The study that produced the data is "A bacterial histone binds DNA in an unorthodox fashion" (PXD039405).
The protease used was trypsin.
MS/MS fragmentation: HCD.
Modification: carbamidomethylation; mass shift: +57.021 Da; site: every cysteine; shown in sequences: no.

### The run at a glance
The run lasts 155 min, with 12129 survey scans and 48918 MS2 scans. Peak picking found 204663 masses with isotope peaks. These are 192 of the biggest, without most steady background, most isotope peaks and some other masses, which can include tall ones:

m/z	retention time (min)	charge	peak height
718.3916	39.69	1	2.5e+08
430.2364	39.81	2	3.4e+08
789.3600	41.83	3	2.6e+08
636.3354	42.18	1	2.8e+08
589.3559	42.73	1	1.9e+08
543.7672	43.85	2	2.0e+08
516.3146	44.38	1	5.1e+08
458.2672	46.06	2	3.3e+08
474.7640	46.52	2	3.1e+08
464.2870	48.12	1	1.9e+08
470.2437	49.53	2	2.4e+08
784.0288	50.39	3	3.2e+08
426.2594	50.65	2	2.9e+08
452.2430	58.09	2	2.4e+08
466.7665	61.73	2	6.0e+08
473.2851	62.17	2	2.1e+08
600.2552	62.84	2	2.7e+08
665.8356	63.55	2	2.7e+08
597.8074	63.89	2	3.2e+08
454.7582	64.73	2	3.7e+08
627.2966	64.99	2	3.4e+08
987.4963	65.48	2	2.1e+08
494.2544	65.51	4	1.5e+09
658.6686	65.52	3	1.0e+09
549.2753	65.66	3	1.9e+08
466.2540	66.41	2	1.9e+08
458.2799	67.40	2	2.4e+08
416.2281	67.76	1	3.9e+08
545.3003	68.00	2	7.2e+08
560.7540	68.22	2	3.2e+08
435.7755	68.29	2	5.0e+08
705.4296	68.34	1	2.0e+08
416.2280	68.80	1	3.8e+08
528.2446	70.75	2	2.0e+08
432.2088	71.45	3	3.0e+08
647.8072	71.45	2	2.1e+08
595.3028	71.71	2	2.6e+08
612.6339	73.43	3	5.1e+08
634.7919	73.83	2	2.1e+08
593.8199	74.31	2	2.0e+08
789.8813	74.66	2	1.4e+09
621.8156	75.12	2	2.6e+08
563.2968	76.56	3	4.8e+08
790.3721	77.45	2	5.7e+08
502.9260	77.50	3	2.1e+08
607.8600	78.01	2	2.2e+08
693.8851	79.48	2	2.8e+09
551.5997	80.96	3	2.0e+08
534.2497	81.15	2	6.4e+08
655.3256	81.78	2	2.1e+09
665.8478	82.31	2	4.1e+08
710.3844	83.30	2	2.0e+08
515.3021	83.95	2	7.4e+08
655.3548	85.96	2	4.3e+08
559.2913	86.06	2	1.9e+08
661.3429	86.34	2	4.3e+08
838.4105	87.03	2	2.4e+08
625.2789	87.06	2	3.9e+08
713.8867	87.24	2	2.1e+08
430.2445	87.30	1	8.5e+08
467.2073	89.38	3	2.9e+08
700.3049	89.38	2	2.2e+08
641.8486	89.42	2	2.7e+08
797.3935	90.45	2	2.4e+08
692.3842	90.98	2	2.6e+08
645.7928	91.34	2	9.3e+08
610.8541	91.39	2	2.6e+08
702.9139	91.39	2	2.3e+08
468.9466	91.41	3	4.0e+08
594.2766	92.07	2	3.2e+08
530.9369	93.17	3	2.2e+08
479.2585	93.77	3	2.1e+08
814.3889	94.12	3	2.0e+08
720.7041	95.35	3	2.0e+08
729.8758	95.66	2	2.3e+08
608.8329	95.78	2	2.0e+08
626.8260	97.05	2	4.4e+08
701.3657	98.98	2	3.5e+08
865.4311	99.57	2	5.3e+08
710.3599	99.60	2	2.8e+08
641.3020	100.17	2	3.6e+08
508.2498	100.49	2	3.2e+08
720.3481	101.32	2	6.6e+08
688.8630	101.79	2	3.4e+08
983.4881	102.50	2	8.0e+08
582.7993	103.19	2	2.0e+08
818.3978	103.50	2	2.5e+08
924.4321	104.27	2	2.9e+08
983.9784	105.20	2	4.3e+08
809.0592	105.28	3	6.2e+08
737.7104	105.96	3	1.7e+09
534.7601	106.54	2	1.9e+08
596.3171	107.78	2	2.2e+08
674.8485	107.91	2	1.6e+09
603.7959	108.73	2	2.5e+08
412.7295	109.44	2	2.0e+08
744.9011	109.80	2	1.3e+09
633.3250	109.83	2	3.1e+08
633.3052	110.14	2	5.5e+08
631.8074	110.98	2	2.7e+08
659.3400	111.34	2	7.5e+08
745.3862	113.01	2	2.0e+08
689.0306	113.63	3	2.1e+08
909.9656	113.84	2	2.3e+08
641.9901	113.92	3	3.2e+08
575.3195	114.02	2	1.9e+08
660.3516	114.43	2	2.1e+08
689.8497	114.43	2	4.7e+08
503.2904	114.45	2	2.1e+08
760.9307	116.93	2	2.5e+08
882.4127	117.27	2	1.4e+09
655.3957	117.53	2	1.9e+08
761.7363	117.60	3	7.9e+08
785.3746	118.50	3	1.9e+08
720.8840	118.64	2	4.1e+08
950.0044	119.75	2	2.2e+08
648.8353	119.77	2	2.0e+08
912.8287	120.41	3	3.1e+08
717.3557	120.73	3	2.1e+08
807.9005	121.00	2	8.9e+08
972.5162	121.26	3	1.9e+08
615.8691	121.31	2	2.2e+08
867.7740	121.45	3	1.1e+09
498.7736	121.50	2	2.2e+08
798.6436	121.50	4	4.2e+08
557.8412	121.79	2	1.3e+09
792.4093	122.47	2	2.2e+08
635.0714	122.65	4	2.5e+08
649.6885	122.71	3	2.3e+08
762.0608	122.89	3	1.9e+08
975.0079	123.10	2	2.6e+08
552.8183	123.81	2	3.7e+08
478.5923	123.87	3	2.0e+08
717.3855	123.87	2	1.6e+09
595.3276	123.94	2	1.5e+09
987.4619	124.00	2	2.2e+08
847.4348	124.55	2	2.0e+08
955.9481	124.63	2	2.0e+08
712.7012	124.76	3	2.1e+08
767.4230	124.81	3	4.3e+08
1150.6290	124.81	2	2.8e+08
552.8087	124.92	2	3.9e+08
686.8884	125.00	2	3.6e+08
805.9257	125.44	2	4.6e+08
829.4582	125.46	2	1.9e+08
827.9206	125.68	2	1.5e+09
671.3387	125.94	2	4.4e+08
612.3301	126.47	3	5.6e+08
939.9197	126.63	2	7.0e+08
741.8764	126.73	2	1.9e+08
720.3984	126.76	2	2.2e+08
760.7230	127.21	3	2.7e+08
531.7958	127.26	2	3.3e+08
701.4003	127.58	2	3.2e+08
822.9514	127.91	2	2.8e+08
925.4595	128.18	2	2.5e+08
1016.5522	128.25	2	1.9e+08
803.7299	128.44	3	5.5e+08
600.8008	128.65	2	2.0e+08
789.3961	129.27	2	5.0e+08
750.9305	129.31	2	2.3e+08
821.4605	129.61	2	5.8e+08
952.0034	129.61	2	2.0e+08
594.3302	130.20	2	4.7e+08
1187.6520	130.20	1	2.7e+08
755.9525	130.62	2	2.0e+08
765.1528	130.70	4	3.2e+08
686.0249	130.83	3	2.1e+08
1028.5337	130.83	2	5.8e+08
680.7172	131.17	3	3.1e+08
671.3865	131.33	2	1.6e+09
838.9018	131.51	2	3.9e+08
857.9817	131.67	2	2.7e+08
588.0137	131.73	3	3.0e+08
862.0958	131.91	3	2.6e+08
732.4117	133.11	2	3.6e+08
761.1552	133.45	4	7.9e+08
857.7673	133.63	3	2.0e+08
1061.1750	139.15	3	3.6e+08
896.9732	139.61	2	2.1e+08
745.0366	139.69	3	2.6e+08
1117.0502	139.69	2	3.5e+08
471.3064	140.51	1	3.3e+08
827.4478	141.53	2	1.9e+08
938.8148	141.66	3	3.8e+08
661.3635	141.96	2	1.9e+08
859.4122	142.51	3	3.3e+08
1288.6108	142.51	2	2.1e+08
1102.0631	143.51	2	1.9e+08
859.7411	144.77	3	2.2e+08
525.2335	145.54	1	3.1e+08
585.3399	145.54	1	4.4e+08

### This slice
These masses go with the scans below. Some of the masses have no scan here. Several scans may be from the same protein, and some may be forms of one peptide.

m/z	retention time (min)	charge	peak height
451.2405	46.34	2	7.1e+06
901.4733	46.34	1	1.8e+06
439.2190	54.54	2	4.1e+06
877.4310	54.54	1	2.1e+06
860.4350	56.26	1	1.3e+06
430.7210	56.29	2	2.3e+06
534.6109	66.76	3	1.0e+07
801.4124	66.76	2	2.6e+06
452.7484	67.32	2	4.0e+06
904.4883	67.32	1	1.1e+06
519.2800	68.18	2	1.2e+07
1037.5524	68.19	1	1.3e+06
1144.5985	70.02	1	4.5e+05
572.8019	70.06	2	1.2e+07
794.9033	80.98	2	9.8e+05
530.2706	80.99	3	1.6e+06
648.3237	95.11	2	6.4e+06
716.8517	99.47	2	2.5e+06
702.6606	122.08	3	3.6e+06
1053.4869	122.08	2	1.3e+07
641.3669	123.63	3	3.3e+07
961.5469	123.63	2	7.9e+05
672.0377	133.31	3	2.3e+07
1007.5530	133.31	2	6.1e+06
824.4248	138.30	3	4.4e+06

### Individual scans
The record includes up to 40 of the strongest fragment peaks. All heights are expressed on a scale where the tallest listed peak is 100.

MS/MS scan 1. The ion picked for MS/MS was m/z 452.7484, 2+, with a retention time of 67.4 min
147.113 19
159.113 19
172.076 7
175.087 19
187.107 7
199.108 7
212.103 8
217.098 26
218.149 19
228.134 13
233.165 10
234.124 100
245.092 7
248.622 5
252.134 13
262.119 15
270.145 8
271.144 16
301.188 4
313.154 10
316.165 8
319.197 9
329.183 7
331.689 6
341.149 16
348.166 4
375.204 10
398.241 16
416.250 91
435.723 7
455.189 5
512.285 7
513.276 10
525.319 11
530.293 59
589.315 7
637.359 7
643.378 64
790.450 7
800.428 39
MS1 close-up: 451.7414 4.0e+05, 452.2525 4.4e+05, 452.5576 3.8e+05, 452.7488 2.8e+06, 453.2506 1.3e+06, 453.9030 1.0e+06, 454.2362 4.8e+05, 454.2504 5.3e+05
Best hit: NFLNPTAK (near certain)
Fragment matches:
147.113 19 y1+
159.113 19 unassigned
172.076 7 unassigned
175.087 19 unassigned
187.107 7 unassigned
199.108 7 internal PT
212.103 8 internal NP
217.098 26 unassigned
218.149 19 y2+
228.134 13 internal LN
233.165 10 unassigned
234.124 100 a2+
245.092 7 b2-NH3+
248.622 5 unassigned
252.134 13 internal PTA-H2O
262.119 15 b2+
270.145 8 internal PTA
271.144 16 unassigned
301.188 4 y3-H2O+
313.154 10 unassigned
316.165 8 unassigned
319.197 9 y3+
329.183 7 unassigned
331.689 6 unassigned
341.149 16 unassigned
348.166 4 unassigned
375.204 10 b3+
398.241 16 y4-H2O+
416.250 91 y4+
435.723 7 unassigned
455.189 5 unassigned
512.285 7 y5-H2O+
513.276 10 unassigned
525.319 11 unassigned
530.293 59 y5+
589.315 7 unassigned
637.359 7 unassigned
643.378 64 y6+
790.450 7 y7+
800.428 39 unassigned

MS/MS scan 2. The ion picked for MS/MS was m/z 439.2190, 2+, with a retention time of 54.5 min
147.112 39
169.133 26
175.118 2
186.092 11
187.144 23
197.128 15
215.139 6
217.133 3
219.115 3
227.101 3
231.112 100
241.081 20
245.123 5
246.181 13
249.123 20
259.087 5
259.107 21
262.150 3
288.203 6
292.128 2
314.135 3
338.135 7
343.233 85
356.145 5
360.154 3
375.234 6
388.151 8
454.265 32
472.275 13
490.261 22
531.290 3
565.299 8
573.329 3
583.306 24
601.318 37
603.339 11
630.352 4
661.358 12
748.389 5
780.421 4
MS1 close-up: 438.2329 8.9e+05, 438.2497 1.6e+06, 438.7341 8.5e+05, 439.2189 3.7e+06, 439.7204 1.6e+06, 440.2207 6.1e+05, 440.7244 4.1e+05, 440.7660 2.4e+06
Best hit: EFEEPVK (near certain)
Fragment matches:
147.112 39 y1+
169.133 26 internal PV-CO
175.118 2 unassigned
186.092 11 unassigned
187.144 23 unassigned
197.128 15 internal PV
215.139 6 unassigned
217.133 3 unassigned
219.115 3 unassigned
227.101 3 internal EP
231.112 100 unassigned
241.081 20 unassigned
245.123 5 unassigned
246.181 13 y2+
249.123 20 a2+
259.087 5 unassigned
259.107 21 b2-H2O+
262.150 3 unassigned
288.203 6 unassigned
292.128 2 unassigned
314.135 3 unassigned
338.135 7 internal EEP-H2O
343.233 85 y3+
356.145 5 internal EEP
360.154 3 unassigned
375.234 6 unassigned
388.151 8 b3-H2O+
454.265 32 y4-H2O+
472.275 13 y4+
490.261 22 unassigned
531.290 3 unassigned
565.299 8 unassigned
573.329 3 unassigned
583.306 24 y5-H2O+
601.318 37 y5+
603.339 11 unassigned
630.352 4 unassigned
661.358 12 unassigned
748.389 5 y6+
780.421 4 unassigned

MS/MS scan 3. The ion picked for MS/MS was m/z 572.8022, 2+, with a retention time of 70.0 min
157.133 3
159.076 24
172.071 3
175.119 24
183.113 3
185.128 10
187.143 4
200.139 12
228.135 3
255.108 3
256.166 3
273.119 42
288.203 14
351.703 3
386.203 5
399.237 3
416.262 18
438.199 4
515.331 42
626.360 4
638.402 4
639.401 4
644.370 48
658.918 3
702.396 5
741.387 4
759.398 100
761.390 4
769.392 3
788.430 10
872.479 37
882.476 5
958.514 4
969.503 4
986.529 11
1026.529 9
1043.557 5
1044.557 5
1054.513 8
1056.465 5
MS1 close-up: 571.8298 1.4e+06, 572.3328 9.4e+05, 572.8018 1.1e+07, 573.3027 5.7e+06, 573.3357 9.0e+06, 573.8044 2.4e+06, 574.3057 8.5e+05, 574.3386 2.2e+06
Best hit: TGNLDEVQIR (near certain)
Fragment matches:
157.133 3 unassigned
159.076 24 b2+
172.071 3 internal GN
175.119 24 y1+
183.113 3 unassigned
185.128 10 unassigned
187.143 4 unassigned
200.139 12 internal NL-CO
228.135 3 internal NL
255.108 3 b3-H2O+
256.166 3 unassigned
273.119 42 b3+
288.203 14 y2+
351.703 3 unassigned
386.203 5 b4+
399.237 3 y3-NH3+
416.262 18 y3+
438.199 4 unassigned
515.331 42 y4+
626.360 4 y5-H2O+
638.402 4 unassigned
639.401 4 unassigned
644.370 48 y5+
658.918 3 unassigned
702.396 5 unassigned
741.387 4 y6-H2O+
759.398 100 y6+
761.390 4 unassigned
769.392 3 unassigned
788.430 10 unassigned
872.479 37 y7+
882.476 5 unassigned
958.514 4 unassigned
969.503 4 y8-NH3+
986.529 11 y8+
1026.529 9 y9-NH3+
1043.557 5 y9+
1044.557 5 y9+ M+1
1054.513 8 unassigned
1056.465 5 unassigned

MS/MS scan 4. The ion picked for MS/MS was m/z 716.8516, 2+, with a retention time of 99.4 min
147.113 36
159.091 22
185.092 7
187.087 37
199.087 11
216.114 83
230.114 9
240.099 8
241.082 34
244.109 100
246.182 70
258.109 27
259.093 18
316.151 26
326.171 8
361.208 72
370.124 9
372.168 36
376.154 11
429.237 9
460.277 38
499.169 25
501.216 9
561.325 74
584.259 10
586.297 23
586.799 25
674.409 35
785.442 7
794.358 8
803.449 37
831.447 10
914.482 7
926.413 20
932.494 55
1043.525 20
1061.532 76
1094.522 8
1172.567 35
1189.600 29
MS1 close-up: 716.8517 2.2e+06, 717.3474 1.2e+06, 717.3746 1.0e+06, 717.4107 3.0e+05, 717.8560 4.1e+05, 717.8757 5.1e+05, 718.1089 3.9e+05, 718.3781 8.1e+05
Best hit: GWQEEELTVDVK (near certain)
Fragment matches:
147.113 36 y1+
159.091 22 immonium W
185.092 7 unassigned
187.087 37 unassigned
199.087 11 unassigned
216.114 83 a2+
230.114 9 internal QE-CO
240.099 8 internal QE-H2O
241.082 34 internal EE-H2O
244.109 100 b2+
246.182 70 y2+
258.109 27 internal QE
259.093 18 internal EE
316.151 26 internal TVD
326.171 8 unassigned
361.208 72 y3+
370.124 9 unassigned
372.168 36 b3+
376.154 11 unassigned
429.237 9 internal LTVD
460.277 38 y4+
499.169 25 unassigned
501.216 9 internal EEEL
561.325 74 y5+
584.259 10 unassigned
586.297 23 y10-H2O++
586.799 25 y10-H2O++ M+1
674.409 35 y6+
785.442 7 y7-H2O+
794.358 8 unassigned
803.449 37 y7+
831.447 10 unassigned
914.482 7 y8-H2O+
926.413 20 unassigned
932.494 55 y8+
1043.525 20 y9-H2O+
1061.532 76 y9+
1094.522 8 unassigned
1172.567 35 y10-NH3+
1189.600 29 y10+

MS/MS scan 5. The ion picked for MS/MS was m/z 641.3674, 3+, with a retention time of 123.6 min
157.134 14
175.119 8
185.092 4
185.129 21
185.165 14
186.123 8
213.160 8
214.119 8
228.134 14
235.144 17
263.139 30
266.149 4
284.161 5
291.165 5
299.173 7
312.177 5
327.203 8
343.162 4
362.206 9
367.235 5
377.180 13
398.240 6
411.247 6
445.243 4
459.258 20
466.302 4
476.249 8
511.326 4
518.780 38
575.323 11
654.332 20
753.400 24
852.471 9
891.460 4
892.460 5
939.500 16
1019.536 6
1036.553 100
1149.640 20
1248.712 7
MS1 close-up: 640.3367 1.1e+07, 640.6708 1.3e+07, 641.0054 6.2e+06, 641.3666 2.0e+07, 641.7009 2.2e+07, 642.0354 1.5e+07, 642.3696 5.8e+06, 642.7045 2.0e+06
Best hit: LALNVYVLPSVVNEVHR (near certain)
Fragment matches:
157.134 14 a2+
175.119 8 y1+
185.092 4 internal PS
185.129 21 b2+
185.165 14 unassigned
186.123 8 internal NV-CO
213.160 8 unassigned
214.119 8 internal NV
228.134 14 internal LN
235.144 17 internal VY-CO
263.139 30 internal VY
266.149 4 internal PSV-H2O
284.161 5 internal PSV
291.165 5 unassigned
299.173 7 internal ALN
312.177 5 y2+
327.203 8 internal LNV
343.162 4 internal VNE
362.206 9 unassigned
367.235 5 unassigned
377.180 13 internal NVY
398.240 6 internal ALNV
411.247 6 y3+
445.243 4 unassigned
459.258 20 unassigned
466.302 4 unassigned
476.249 8 internal NVYV
511.326 4 b5+
518.780 38 y9++
575.323 11 y10++
654.332 20 y5+
753.400 24 y6+
852.471 9 y7+
891.460 4 unassigned
892.460 5 unassigned
939.500 16 y8+
1019.536 6 y9-NH3+
1036.553 100 y9+
1149.640 20 y10+
1248.712 7 y11+
Likely interfering peptide: VIVDQINM[+15.9949]VDGFLPASGK (3+), giving b2+ 213.160, y3+ 291.165, y4+ 362.206, y5+ 459.258, y9+ 891.460

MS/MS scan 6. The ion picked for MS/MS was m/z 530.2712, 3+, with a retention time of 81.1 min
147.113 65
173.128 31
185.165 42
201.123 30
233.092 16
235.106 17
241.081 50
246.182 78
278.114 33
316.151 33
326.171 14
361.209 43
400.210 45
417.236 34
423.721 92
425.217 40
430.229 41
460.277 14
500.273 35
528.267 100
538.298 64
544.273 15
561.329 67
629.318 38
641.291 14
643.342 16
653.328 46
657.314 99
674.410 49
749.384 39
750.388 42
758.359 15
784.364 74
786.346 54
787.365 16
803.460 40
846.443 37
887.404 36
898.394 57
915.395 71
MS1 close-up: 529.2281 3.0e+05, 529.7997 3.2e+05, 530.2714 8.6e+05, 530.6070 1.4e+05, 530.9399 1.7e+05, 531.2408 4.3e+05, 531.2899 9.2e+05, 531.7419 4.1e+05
Relative to scan 4, the neutral mass is about 156.10 Da heavier. The peaks in common include scan 4's y1+, y2+, y3+, y4+, y5+, y6+ and y7+. Shifted by that mass: that scan's b2+ to 400.210 (b3+ here), b3+ to 528.267 (b4+ here).
Best hit: RGWQEEELTVDVK (near certain)
Fragment matches:
147.113 65 y1+
173.128 31 internal TV-CO
185.165 42 unassigned
201.123 30 internal TV
233.092 16 unassigned
235.106 17 unassigned
241.081 50 unassigned
246.182 78 y2+
278.114 33 unassigned
316.151 33 internal TVD
326.171 14 unassigned
361.209 43 y3+
400.210 45 b3+
417.236 34 unassigned
423.721 92 unassigned
425.217 40 unassigned
430.229 41 unassigned
460.277 14 y4+
500.273 35 a4+
528.267 100 b4+
538.298 64 unassigned
544.273 15 unassigned
561.329 67 y5+
629.318 38 a5+
641.291 14 unassigned
643.342 16 unassigned
653.328 46 unassigned
657.314 99 b5+
674.410 49 y6+
749.384 39 unassigned
750.388 42 unassigned
758.359 15 a6+
784.364 74 unassigned
786.346 54 b6+
787.365 16 unassigned
803.460 40 y7+
846.443 37 unassigned
887.404 36 a7+
898.394 57 unassigned
915.395 71 b7+
Likely interfering peptide: YNMDLSYR (2+), giving b2+ 278.114, y3+ 425.217, y4+ 538.298, y5+ 653.328, y6+ 784.364

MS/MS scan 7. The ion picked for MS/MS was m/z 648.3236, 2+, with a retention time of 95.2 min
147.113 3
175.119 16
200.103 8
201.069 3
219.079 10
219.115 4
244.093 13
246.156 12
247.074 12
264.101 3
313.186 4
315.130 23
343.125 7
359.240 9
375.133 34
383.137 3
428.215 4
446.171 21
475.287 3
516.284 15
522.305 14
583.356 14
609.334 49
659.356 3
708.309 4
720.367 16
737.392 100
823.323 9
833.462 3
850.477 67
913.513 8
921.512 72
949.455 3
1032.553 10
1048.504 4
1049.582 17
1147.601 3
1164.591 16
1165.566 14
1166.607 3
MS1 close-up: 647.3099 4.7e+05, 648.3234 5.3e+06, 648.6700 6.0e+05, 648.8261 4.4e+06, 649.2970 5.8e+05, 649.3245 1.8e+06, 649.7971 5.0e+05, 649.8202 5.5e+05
Best hit: MDQALQSYLAR (near certain)
Fragment matches:
147.113 3 unassigned
175.119 16 y1+
200.103 8 internal QA
201.069 3 unassigned
219.079 10 a2+
219.115 4 unassigned
244.093 13 internal DQ
246.156 12 y2+
247.074 12 b2+
264.101 3 unassigned
313.186 4 internal QAL
315.130 23 internal DQA
343.125 7 unassigned
359.240 9 y3+
375.133 34 b3+
383.137 3 unassigned
428.215 4 internal DQAL
446.171 21 b4+
475.287 3 unassigned
516.284 15 y9-H2O++
522.305 14 y4+
583.356 14 unassigned
609.334 49 y5+
659.356 3 unassigned
708.309 4 unassigned
720.367 16 y6-NH3+
737.392 100 y6+
823.323 9 unassigned
833.462 3 unassigned
850.477 67 y7+
913.513 8 unassigned
921.512 72 y8+
949.455 3 unassigned
1032.553 10 y9-NH3+
1048.504 4 unassigned
1049.582 17 y9+
1147.601 3 unassigned
1164.591 16 y10+
1165.566 14 unassigned
1166.607 3 unassigned

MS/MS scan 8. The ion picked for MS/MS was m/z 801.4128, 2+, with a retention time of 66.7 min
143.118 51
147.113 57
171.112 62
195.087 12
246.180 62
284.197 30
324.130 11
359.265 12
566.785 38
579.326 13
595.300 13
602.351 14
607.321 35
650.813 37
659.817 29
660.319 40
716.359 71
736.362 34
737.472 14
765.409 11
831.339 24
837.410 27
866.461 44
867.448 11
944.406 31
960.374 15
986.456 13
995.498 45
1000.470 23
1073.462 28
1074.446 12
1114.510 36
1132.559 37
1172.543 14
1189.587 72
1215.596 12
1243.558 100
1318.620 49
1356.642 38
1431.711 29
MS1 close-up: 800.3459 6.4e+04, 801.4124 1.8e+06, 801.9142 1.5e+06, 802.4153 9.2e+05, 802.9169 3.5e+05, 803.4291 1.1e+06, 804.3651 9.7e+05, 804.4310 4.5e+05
Best hit: AVIEGHETYNEIVK (near certain)
Fragment matches:
143.118 51 a2+
147.113 57 y1+
171.112 62 b2+
195.087 12 internal GH
246.180 62 y2+
284.197 30 b3+
324.130 11 internal EGH
359.265 12 y3+
566.785 38 y9++
579.326 13 a6+
595.300 13 y10++
602.351 14 y5+
607.321 35 b6+
650.813 37 y11-H2O++
659.817 29 y11++
660.319 40 y11++ M+1
716.359 71 y12++
736.362 34 b7+
737.472 14 unassigned
765.409 11 y6+
831.339 24 unassigned
837.410 27 b8+
866.461 44 y7+
867.448 11 unassigned
944.406 31 unassigned
960.374 15 unassigned
986.456 13 unassigned
995.498 45 y8+
1000.470 23 b9+
1073.462 28 unassigned
1074.446 12 unassigned
1114.510 36 b10+
1132.559 37 y9+
1172.543 14 unassigned
1189.587 72 y10+
1215.596 12 unassigned
1243.558 100 b11+
1318.620 49 y11+
1356.642 38 b12+
1431.711 29 y12+

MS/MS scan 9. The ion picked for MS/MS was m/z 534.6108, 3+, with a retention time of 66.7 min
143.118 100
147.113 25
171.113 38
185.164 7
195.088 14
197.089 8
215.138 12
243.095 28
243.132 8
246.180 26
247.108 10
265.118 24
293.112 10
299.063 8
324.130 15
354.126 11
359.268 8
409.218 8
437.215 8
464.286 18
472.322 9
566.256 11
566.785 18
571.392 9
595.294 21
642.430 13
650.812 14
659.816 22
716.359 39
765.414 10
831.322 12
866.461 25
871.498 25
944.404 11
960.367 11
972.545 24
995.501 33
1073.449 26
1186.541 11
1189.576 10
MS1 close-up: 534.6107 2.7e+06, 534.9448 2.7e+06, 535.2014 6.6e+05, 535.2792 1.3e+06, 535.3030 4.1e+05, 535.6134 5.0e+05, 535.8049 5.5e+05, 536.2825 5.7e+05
Same neutral mass as scan 8, at another charge and at about the same time. Recurring here: scan 8's y6+, y7+, y8+, y9++, y10+, y10++, y11++ and y12++.
Best hit: AVIEGHETYNEIVK (near certain)
Fragment matches:
143.118 100 a2+
147.113 25 y1+
171.113 38 b2+
185.164 7 unassigned
195.088 14 internal GH
197.089 8 unassigned
215.138 12 internal IE-CO
243.095 28 unassigned
243.132 8 internal IE
246.180 26 y2+
247.108 10 internal TY-H2O
265.118 24 internal TY
293.112 10 unassigned
299.063 8 unassigned
324.130 15 internal EGH
354.126 11 unassigned
359.268 8 y3+
409.218 8 unassigned
437.215 8 internal IEGH
464.286 18 unassigned
472.322 9 unassigned
566.256 11 unassigned
566.785 18 y9++
571.392 9 unassigned
595.294 21 y10++
642.430 13 unassigned
650.812 14 y11-H2O++
659.816 22 y11++
716.359 39 y12++
765.414 10 y6+
831.322 12 unassigned
866.461 25 y7+
871.498 25 unassigned
944.404 11 unassigned
960.367 11 unassigned
972.545 24 unassigned
995.501 33 y8+
1073.449 26 unassigned
1186.541 11 unassigned
1189.576 10 y10+

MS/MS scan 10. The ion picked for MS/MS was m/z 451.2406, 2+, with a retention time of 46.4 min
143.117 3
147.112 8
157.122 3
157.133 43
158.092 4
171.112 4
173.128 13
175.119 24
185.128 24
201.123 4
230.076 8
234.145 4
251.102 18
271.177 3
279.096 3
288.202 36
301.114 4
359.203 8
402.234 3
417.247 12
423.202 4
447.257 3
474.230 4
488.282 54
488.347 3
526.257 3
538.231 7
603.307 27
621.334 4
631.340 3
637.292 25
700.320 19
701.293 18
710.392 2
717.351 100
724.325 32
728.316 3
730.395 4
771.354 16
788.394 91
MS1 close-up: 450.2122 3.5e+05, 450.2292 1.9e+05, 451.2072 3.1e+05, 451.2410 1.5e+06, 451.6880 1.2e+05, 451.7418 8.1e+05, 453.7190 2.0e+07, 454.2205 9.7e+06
Best hit: IANDAELR (near certain)
Fragment matches:
143.117 3 unassigned
147.112 8 unassigned
157.122 3 unassigned
157.133 43 a2+
158.092 4 y1-NH3+
171.112 4 unassigned
173.128 13 unassigned
175.119 24 y1+
185.128 24 b2+
201.123 4 unassigned
230.076 8 internal ND
234.145 4 unassigned
251.102 18 unassigned
271.177 3 a3+
279.096 3 unassigned
288.202 36 y2+
301.114 4 internal AND
359.203 8 unassigned
402.234 3 unassigned
417.247 12 y3+
423.202 4 unassigned
447.257 3 unassigned
474.230 4 unassigned
488.282 54 y4+
488.347 3 unassigned
526.257 3 unassigned
538.231 7 unassigned
603.307 27 y5+
621.334 4 unassigned
631.340 3 unassigned
637.292 25 unassigned
700.320 19 y6-NH3+
701.293 18 unassigned
710.392 2 unassigned
717.351 100 y6+
724.325 32 unassigned
728.316 3 unassigned
730.395 4 unassigned
771.354 16 y7-NH3+
788.394 91 y7+

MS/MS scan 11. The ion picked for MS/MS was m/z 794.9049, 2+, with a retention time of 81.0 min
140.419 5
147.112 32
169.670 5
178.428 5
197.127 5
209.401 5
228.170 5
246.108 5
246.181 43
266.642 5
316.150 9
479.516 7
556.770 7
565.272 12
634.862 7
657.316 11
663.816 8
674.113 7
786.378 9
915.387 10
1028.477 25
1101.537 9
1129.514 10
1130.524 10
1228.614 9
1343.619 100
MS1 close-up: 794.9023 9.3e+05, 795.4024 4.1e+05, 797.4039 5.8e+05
The same neutral mass as scan 6, in a different charge state and at about the same time. Recurring here: that scan's b5+, b7+, y1+ and y2+.
Best hit: RGWQEEELTVDVK (near certain)
Fragment matches:
140.419 5 unassigned
147.112 32 y1+
169.670 5 unassigned
178.428 5 unassigned
197.127 5 unassigned
209.401 5 unassigned
228.170 5 y2-H2O+
246.108 5 unassigned
246.181 43 y2+
266.642 5 unassigned
316.150 9 internal TVD
479.516 7 unassigned
556.770 7 unassigned
565.272 12 b9++
634.862 7 unassigned
657.316 11 b5+
663.816 8 unassigned
674.113 7 unassigned
786.378 9 precursor-NH3++
915.387 10 b7+
1028.477 25 b8+
1101.537 9 a9+
1129.514 10 b9+
1130.524 10 b9+ M+1
1228.614 9 b10+
1343.619 100 b11+

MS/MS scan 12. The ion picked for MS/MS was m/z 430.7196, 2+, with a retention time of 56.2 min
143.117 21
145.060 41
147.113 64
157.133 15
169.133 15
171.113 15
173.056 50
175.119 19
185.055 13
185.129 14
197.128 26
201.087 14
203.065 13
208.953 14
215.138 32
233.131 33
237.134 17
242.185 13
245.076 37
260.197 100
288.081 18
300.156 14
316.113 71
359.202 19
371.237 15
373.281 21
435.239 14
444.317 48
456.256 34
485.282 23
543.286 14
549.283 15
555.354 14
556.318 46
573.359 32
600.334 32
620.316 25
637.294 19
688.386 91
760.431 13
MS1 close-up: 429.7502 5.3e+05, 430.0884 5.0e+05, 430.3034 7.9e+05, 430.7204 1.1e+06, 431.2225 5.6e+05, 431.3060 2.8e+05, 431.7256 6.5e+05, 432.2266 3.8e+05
Best hit: GDDEAILK (very likely)
Fragment matches:
143.117 21 unassigned
145.060 41 a2+
147.113 64 y1+
157.133 15 internal AI-CO
169.133 15 unassigned
171.113 15 unassigned
173.056 50 b2+
175.119 19 unassigned
185.055 13 unassigned
185.129 14 internal AI
197.128 26 unassigned
201.087 14 internal EA
203.065 13 unassigned
208.953 14 unassigned
215.138 32 unassigned
233.131 33 unassigned
237.134 17 unassigned
242.185 13 y2-H2O+
245.076 37 internal DE
260.197 100 y2+
288.081 18 b3+
300.156 14 unassigned
316.113 71 internal DEA
359.202 19 unassigned
371.237 15 unassigned
373.281 21 y3+
435.239 14 unassigned
444.317 48 y4+
456.256 34 unassigned
485.282 23 unassigned
543.286 14 unassigned
549.283 15 unassigned
555.354 14 y5-H2O+
556.318 46 unassigned
573.359 32 y5+
600.334 32 unassigned
620.316 25 unassigned
637.294 19 unassigned
688.386 91 y6+
760.431 13 unassigned
Likely interfering peptide: VHVDGELSPPSR (3+), giving y1+ 175.119, b2+ 237.134, y3+ 359.202, y4+ 456.256, y5+ 543.286, b6+ 637.294

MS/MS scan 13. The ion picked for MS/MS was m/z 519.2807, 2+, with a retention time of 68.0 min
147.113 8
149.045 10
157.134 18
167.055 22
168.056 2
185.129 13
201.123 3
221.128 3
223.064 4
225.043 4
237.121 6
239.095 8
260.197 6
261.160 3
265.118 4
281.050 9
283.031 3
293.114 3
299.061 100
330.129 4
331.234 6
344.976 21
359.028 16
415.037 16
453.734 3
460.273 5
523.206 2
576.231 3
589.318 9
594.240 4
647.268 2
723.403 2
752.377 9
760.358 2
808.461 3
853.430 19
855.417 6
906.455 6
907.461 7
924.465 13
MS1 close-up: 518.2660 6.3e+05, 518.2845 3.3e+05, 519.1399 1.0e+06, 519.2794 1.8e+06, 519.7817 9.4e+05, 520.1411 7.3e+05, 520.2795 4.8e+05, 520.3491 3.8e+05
Best hit: IATYEEALK (near certain)
Fragment matches:
147.113 8 y1+
149.045 10 unassigned
157.134 18 a2+
167.055 22 unassigned
168.056 2 unassigned
185.129 13 b2+
201.123 3 unassigned
221.128 3 unassigned
223.064 4 unassigned
225.043 4 unassigned
237.121 6 unassigned
239.095 8 unassigned
260.197 6 y2+
261.160 3 unassigned
265.118 4 unassigned
281.050 9 unassigned
283.031 3 unassigned
293.114 3 unassigned
299.061 100 unassigned
330.129 4 internal EEA
331.234 6 y3+
344.976 21 unassigned
359.028 16 unassigned
415.037 16 unassigned
453.734 3 y8-H2O++
460.273 5 y4+
523.206 2 internal TYEE
576.231 3 unassigned
589.318 9 y5+
594.240 4 unassigned
647.268 2 unassigned
723.403 2 unassigned
752.377 9 y6+
760.358 2 b7-H2O+
808.461 3 unassigned
853.430 19 y7+
855.417 6 unassigned
906.455 6 y8-H2O+
907.461 7 y8-H2O+ M+1
924.465 13 y8+

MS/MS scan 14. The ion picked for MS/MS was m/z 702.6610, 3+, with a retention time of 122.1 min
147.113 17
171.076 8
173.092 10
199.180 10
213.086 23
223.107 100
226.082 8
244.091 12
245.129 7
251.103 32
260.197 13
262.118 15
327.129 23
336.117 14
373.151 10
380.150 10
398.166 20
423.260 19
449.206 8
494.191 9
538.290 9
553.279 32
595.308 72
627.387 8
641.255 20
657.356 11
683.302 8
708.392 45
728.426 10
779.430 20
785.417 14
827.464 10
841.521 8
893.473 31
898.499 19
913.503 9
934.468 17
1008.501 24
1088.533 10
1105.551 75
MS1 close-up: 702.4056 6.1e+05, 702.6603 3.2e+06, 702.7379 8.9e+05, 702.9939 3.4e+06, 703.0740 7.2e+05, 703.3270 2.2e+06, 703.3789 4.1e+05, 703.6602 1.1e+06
Best hit: SYENFATSTPDNAIGDYLK (near certain)
Fragment matches:
147.113 17 y1+
171.076 8 unassigned
173.092 10 internal AT
199.180 10 unassigned
213.086 23 internal PD
223.107 100 a2+
226.082 8 internal EN-H2O
244.091 12 internal EN
245.129 7 unassigned
251.103 32 b2+
260.197 13 y2+
262.118 15 internal NF
327.129 23 internal PDN
336.117 14 internal GDY
373.151 10 unassigned
380.150 10 b3+
398.166 20 internal PDNA
423.260 19 y3+
449.206 8 internal IGDY
494.191 9 b4+
538.290 9 y4+
553.279 32 y10++
595.308 72 y5+
627.387 8 unassigned
641.255 20 b5+
657.356 11 unassigned
683.302 8 unassigned
708.392 45 y6+
728.426 10 unassigned
779.430 20 y7+
785.417 14 unassigned
827.464 10 unassigned
841.521 8 unassigned
893.473 31 y8+
898.499 19 unassigned
913.503 9 unassigned
934.468 17 unassigned
1008.501 24 y9+
1088.533 10 y10-NH3+
1105.551 75 y10+

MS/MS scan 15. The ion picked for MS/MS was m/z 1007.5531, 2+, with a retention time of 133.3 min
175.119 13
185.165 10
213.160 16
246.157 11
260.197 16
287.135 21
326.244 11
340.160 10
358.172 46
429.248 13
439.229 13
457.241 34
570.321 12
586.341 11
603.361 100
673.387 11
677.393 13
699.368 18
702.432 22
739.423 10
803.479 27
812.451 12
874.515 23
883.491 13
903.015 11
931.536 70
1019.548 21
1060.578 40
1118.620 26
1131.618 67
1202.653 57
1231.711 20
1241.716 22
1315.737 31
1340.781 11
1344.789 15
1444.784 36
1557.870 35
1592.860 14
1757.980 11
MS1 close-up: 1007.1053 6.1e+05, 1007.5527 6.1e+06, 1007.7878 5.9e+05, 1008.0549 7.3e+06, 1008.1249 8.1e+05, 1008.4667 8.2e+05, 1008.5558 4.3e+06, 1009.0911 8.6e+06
Best hit: SAQAVIELAAEGATVPFIAR (near certain)
Fragment matches:
175.119 13 y1+
185.165 10 internal VI-CO
213.160 16 internal VI
246.157 11 y2+
260.197 16 unassigned
287.135 21 b3+
326.244 11 unassigned
340.160 10 b4-H2O+
358.172 46 b4+
429.248 13 a5+
439.229 13 b5-H2O+
457.241 34 b5+
570.321 12 b6+
586.341 11 y5-NH3+
603.361 100 y5+
673.387 11 unassigned
677.393 13 unassigned
699.368 18 b7+
702.432 22 y6+
739.423 10 unassigned
803.479 27 y7+
812.451 12 b8+
874.515 23 y8+
883.491 13 b9+
903.015 11 unassigned
931.536 70 y9+
1019.548 21 unassigned
1060.578 40 y10+
1118.620 26 unassigned
1131.618 67 y11+
1202.653 57 y12+
1231.711 20 unassigned
1241.716 22 unassigned
1315.737 31 y13+
1340.781 11 unassigned
1344.789 15 unassigned
1444.784 36 y14+
1557.870 35 y15+
1592.860 14 unassigned
1757.980 11 unassigned

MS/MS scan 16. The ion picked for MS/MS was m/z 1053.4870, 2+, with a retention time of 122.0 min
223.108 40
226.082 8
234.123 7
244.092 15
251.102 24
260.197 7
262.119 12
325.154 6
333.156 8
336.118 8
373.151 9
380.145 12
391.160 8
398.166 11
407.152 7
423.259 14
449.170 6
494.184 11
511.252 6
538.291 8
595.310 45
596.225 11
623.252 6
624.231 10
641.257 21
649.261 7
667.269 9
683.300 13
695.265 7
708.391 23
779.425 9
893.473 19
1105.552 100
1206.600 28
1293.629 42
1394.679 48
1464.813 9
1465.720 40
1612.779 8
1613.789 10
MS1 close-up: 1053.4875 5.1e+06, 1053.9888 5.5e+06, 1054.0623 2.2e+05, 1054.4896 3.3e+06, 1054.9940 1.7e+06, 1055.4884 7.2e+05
Same neutral mass as scan 14, at another charge and at about the same time. Recurring here: that scan's y2+, y3+, y4+, y5+, y6+, y7+, y8+ and y10+.
Best hit: SYENFATSTPDNAIGDYLK (near certain)
Fragment matches:
223.108 40 a2+
226.082 8 internal EN-H2O
234.123 7 internal NF-CO
244.092 15 internal EN
251.102 24 b2+
260.197 7 y2+
262.119 12 internal NF
325.154 6 unassigned
333.156 8 internal NFA
336.118 8 internal GDY
373.151 9 internal ENF-H2O
380.145 12 b3+
391.160 8 internal ENF
398.166 11 internal PDNA
407.152 7 unassigned
423.259 14 y3+
449.170 6 unassigned
494.184 11 b4+
511.252 6 internal PDNAI
538.291 8 y4+
595.310 45 y5+
596.225 11 unassigned
623.252 6 b5-H2O+
624.231 10 b5-NH3+
641.257 21 b5+
649.261 7 unassigned
667.269 9 unassigned
683.300 13 unassigned
695.265 7 b6-NH3+
708.391 23 y6+
779.425 9 y7+
893.473 19 y8+
1105.552 100 y10+
1206.600 28 y11+
1293.629 42 y12+
1394.679 48 y13+
1464.813 9 unassigned
1465.720 40 y14+
1612.779 8 y15+
1613.789 10 y15+ M+1

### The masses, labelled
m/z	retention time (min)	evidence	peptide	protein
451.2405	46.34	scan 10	IANDAELR	S1 motif domain-containing protein (Q6MPA5)
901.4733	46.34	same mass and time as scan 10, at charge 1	IANDAELR	S1 motif domain-containing protein (Q6MPA5)
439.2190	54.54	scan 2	EFEEPVK	S1 motif domain-containing protein (Q6MPA5)
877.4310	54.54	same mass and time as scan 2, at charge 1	EFEEPVK	S1 motif domain-containing protein (Q6MPA5)
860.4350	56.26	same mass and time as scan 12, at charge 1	GDDEAILK	S1 motif domain-containing protein (Q6MPA5)
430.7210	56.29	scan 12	GDDEAILK	S1 motif domain-containing protein (Q6MPA5)
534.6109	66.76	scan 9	AVIEGHETYNEIVK	S1 motif domain-containing protein (Q6MPA5)
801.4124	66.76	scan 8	AVIEGHETYNEIVK	S1 motif domain-containing protein (Q6MPA5)
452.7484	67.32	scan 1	NFLNPTAK	S1 motif domain-containing protein (Q6MPA5)
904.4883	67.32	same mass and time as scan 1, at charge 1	NFLNPTAK	S1 motif domain-containing protein (Q6MPA5)
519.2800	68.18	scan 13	IATYEEALK	S1 motif domain-containing protein (Q6MPA5)
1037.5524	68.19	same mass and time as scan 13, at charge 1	IATYEEALK	S1 motif domain-containing protein (Q6MPA5)
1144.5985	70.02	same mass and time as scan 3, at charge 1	TGNLDEVQIR	S1 motif domain-containing protein (Q6MPA5)
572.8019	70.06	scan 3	TGNLDEVQIR	S1 motif domain-containing protein (Q6MPA5)
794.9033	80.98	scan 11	RGWQEEELTVDVK	S1 motif domain-containing protein (Q6MPA5)
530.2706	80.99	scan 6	RGWQEEELTVDVK	S1 motif domain-containing protein (Q6MPA5)
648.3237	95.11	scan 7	MDQALQSYLAR	S1 motif domain-containing protein (Q6MPA5)
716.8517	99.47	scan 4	GWQEEELTVDVK	S1 motif domain-containing protein (Q6MPA5)
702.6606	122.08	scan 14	SYENFATSTPDNAIGDYLK	S1 motif domain-containing protein (Q6MPA5)
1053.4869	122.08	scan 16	SYENFATSTPDNAIGDYLK	S1 motif domain-containing protein (Q6MPA5)
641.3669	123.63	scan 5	LALNVYVLPSVVNEVHR	S1 motif domain-containing protein (Q6MPA5)
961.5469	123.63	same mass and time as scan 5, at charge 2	LALNVYVLPSVVNEVHR	S1 motif domain-containing protein (Q6MPA5)
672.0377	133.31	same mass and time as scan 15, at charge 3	SAQAVIELAAEGATVPFIAR	S1 motif domain-containing protein (Q6MPA5)
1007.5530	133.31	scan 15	SAQAVIELAAEGATVPFIAR	S1 motif domain-containing protein (Q6MPA5)
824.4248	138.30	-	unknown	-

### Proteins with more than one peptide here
- Scans 1, 2, 3, 4, 5, 6, 7, 8, 9, 10, 11, 12, 13, 14, 15 and 16: 13 peptides of S1 motif domain-containing protein (Bd0954, Q6MPA5). These scans cover residues 1-11, 20-39, 45-68, 150-166, 176-183, 215-221, 237-276 and 281-297 of its 780 residues.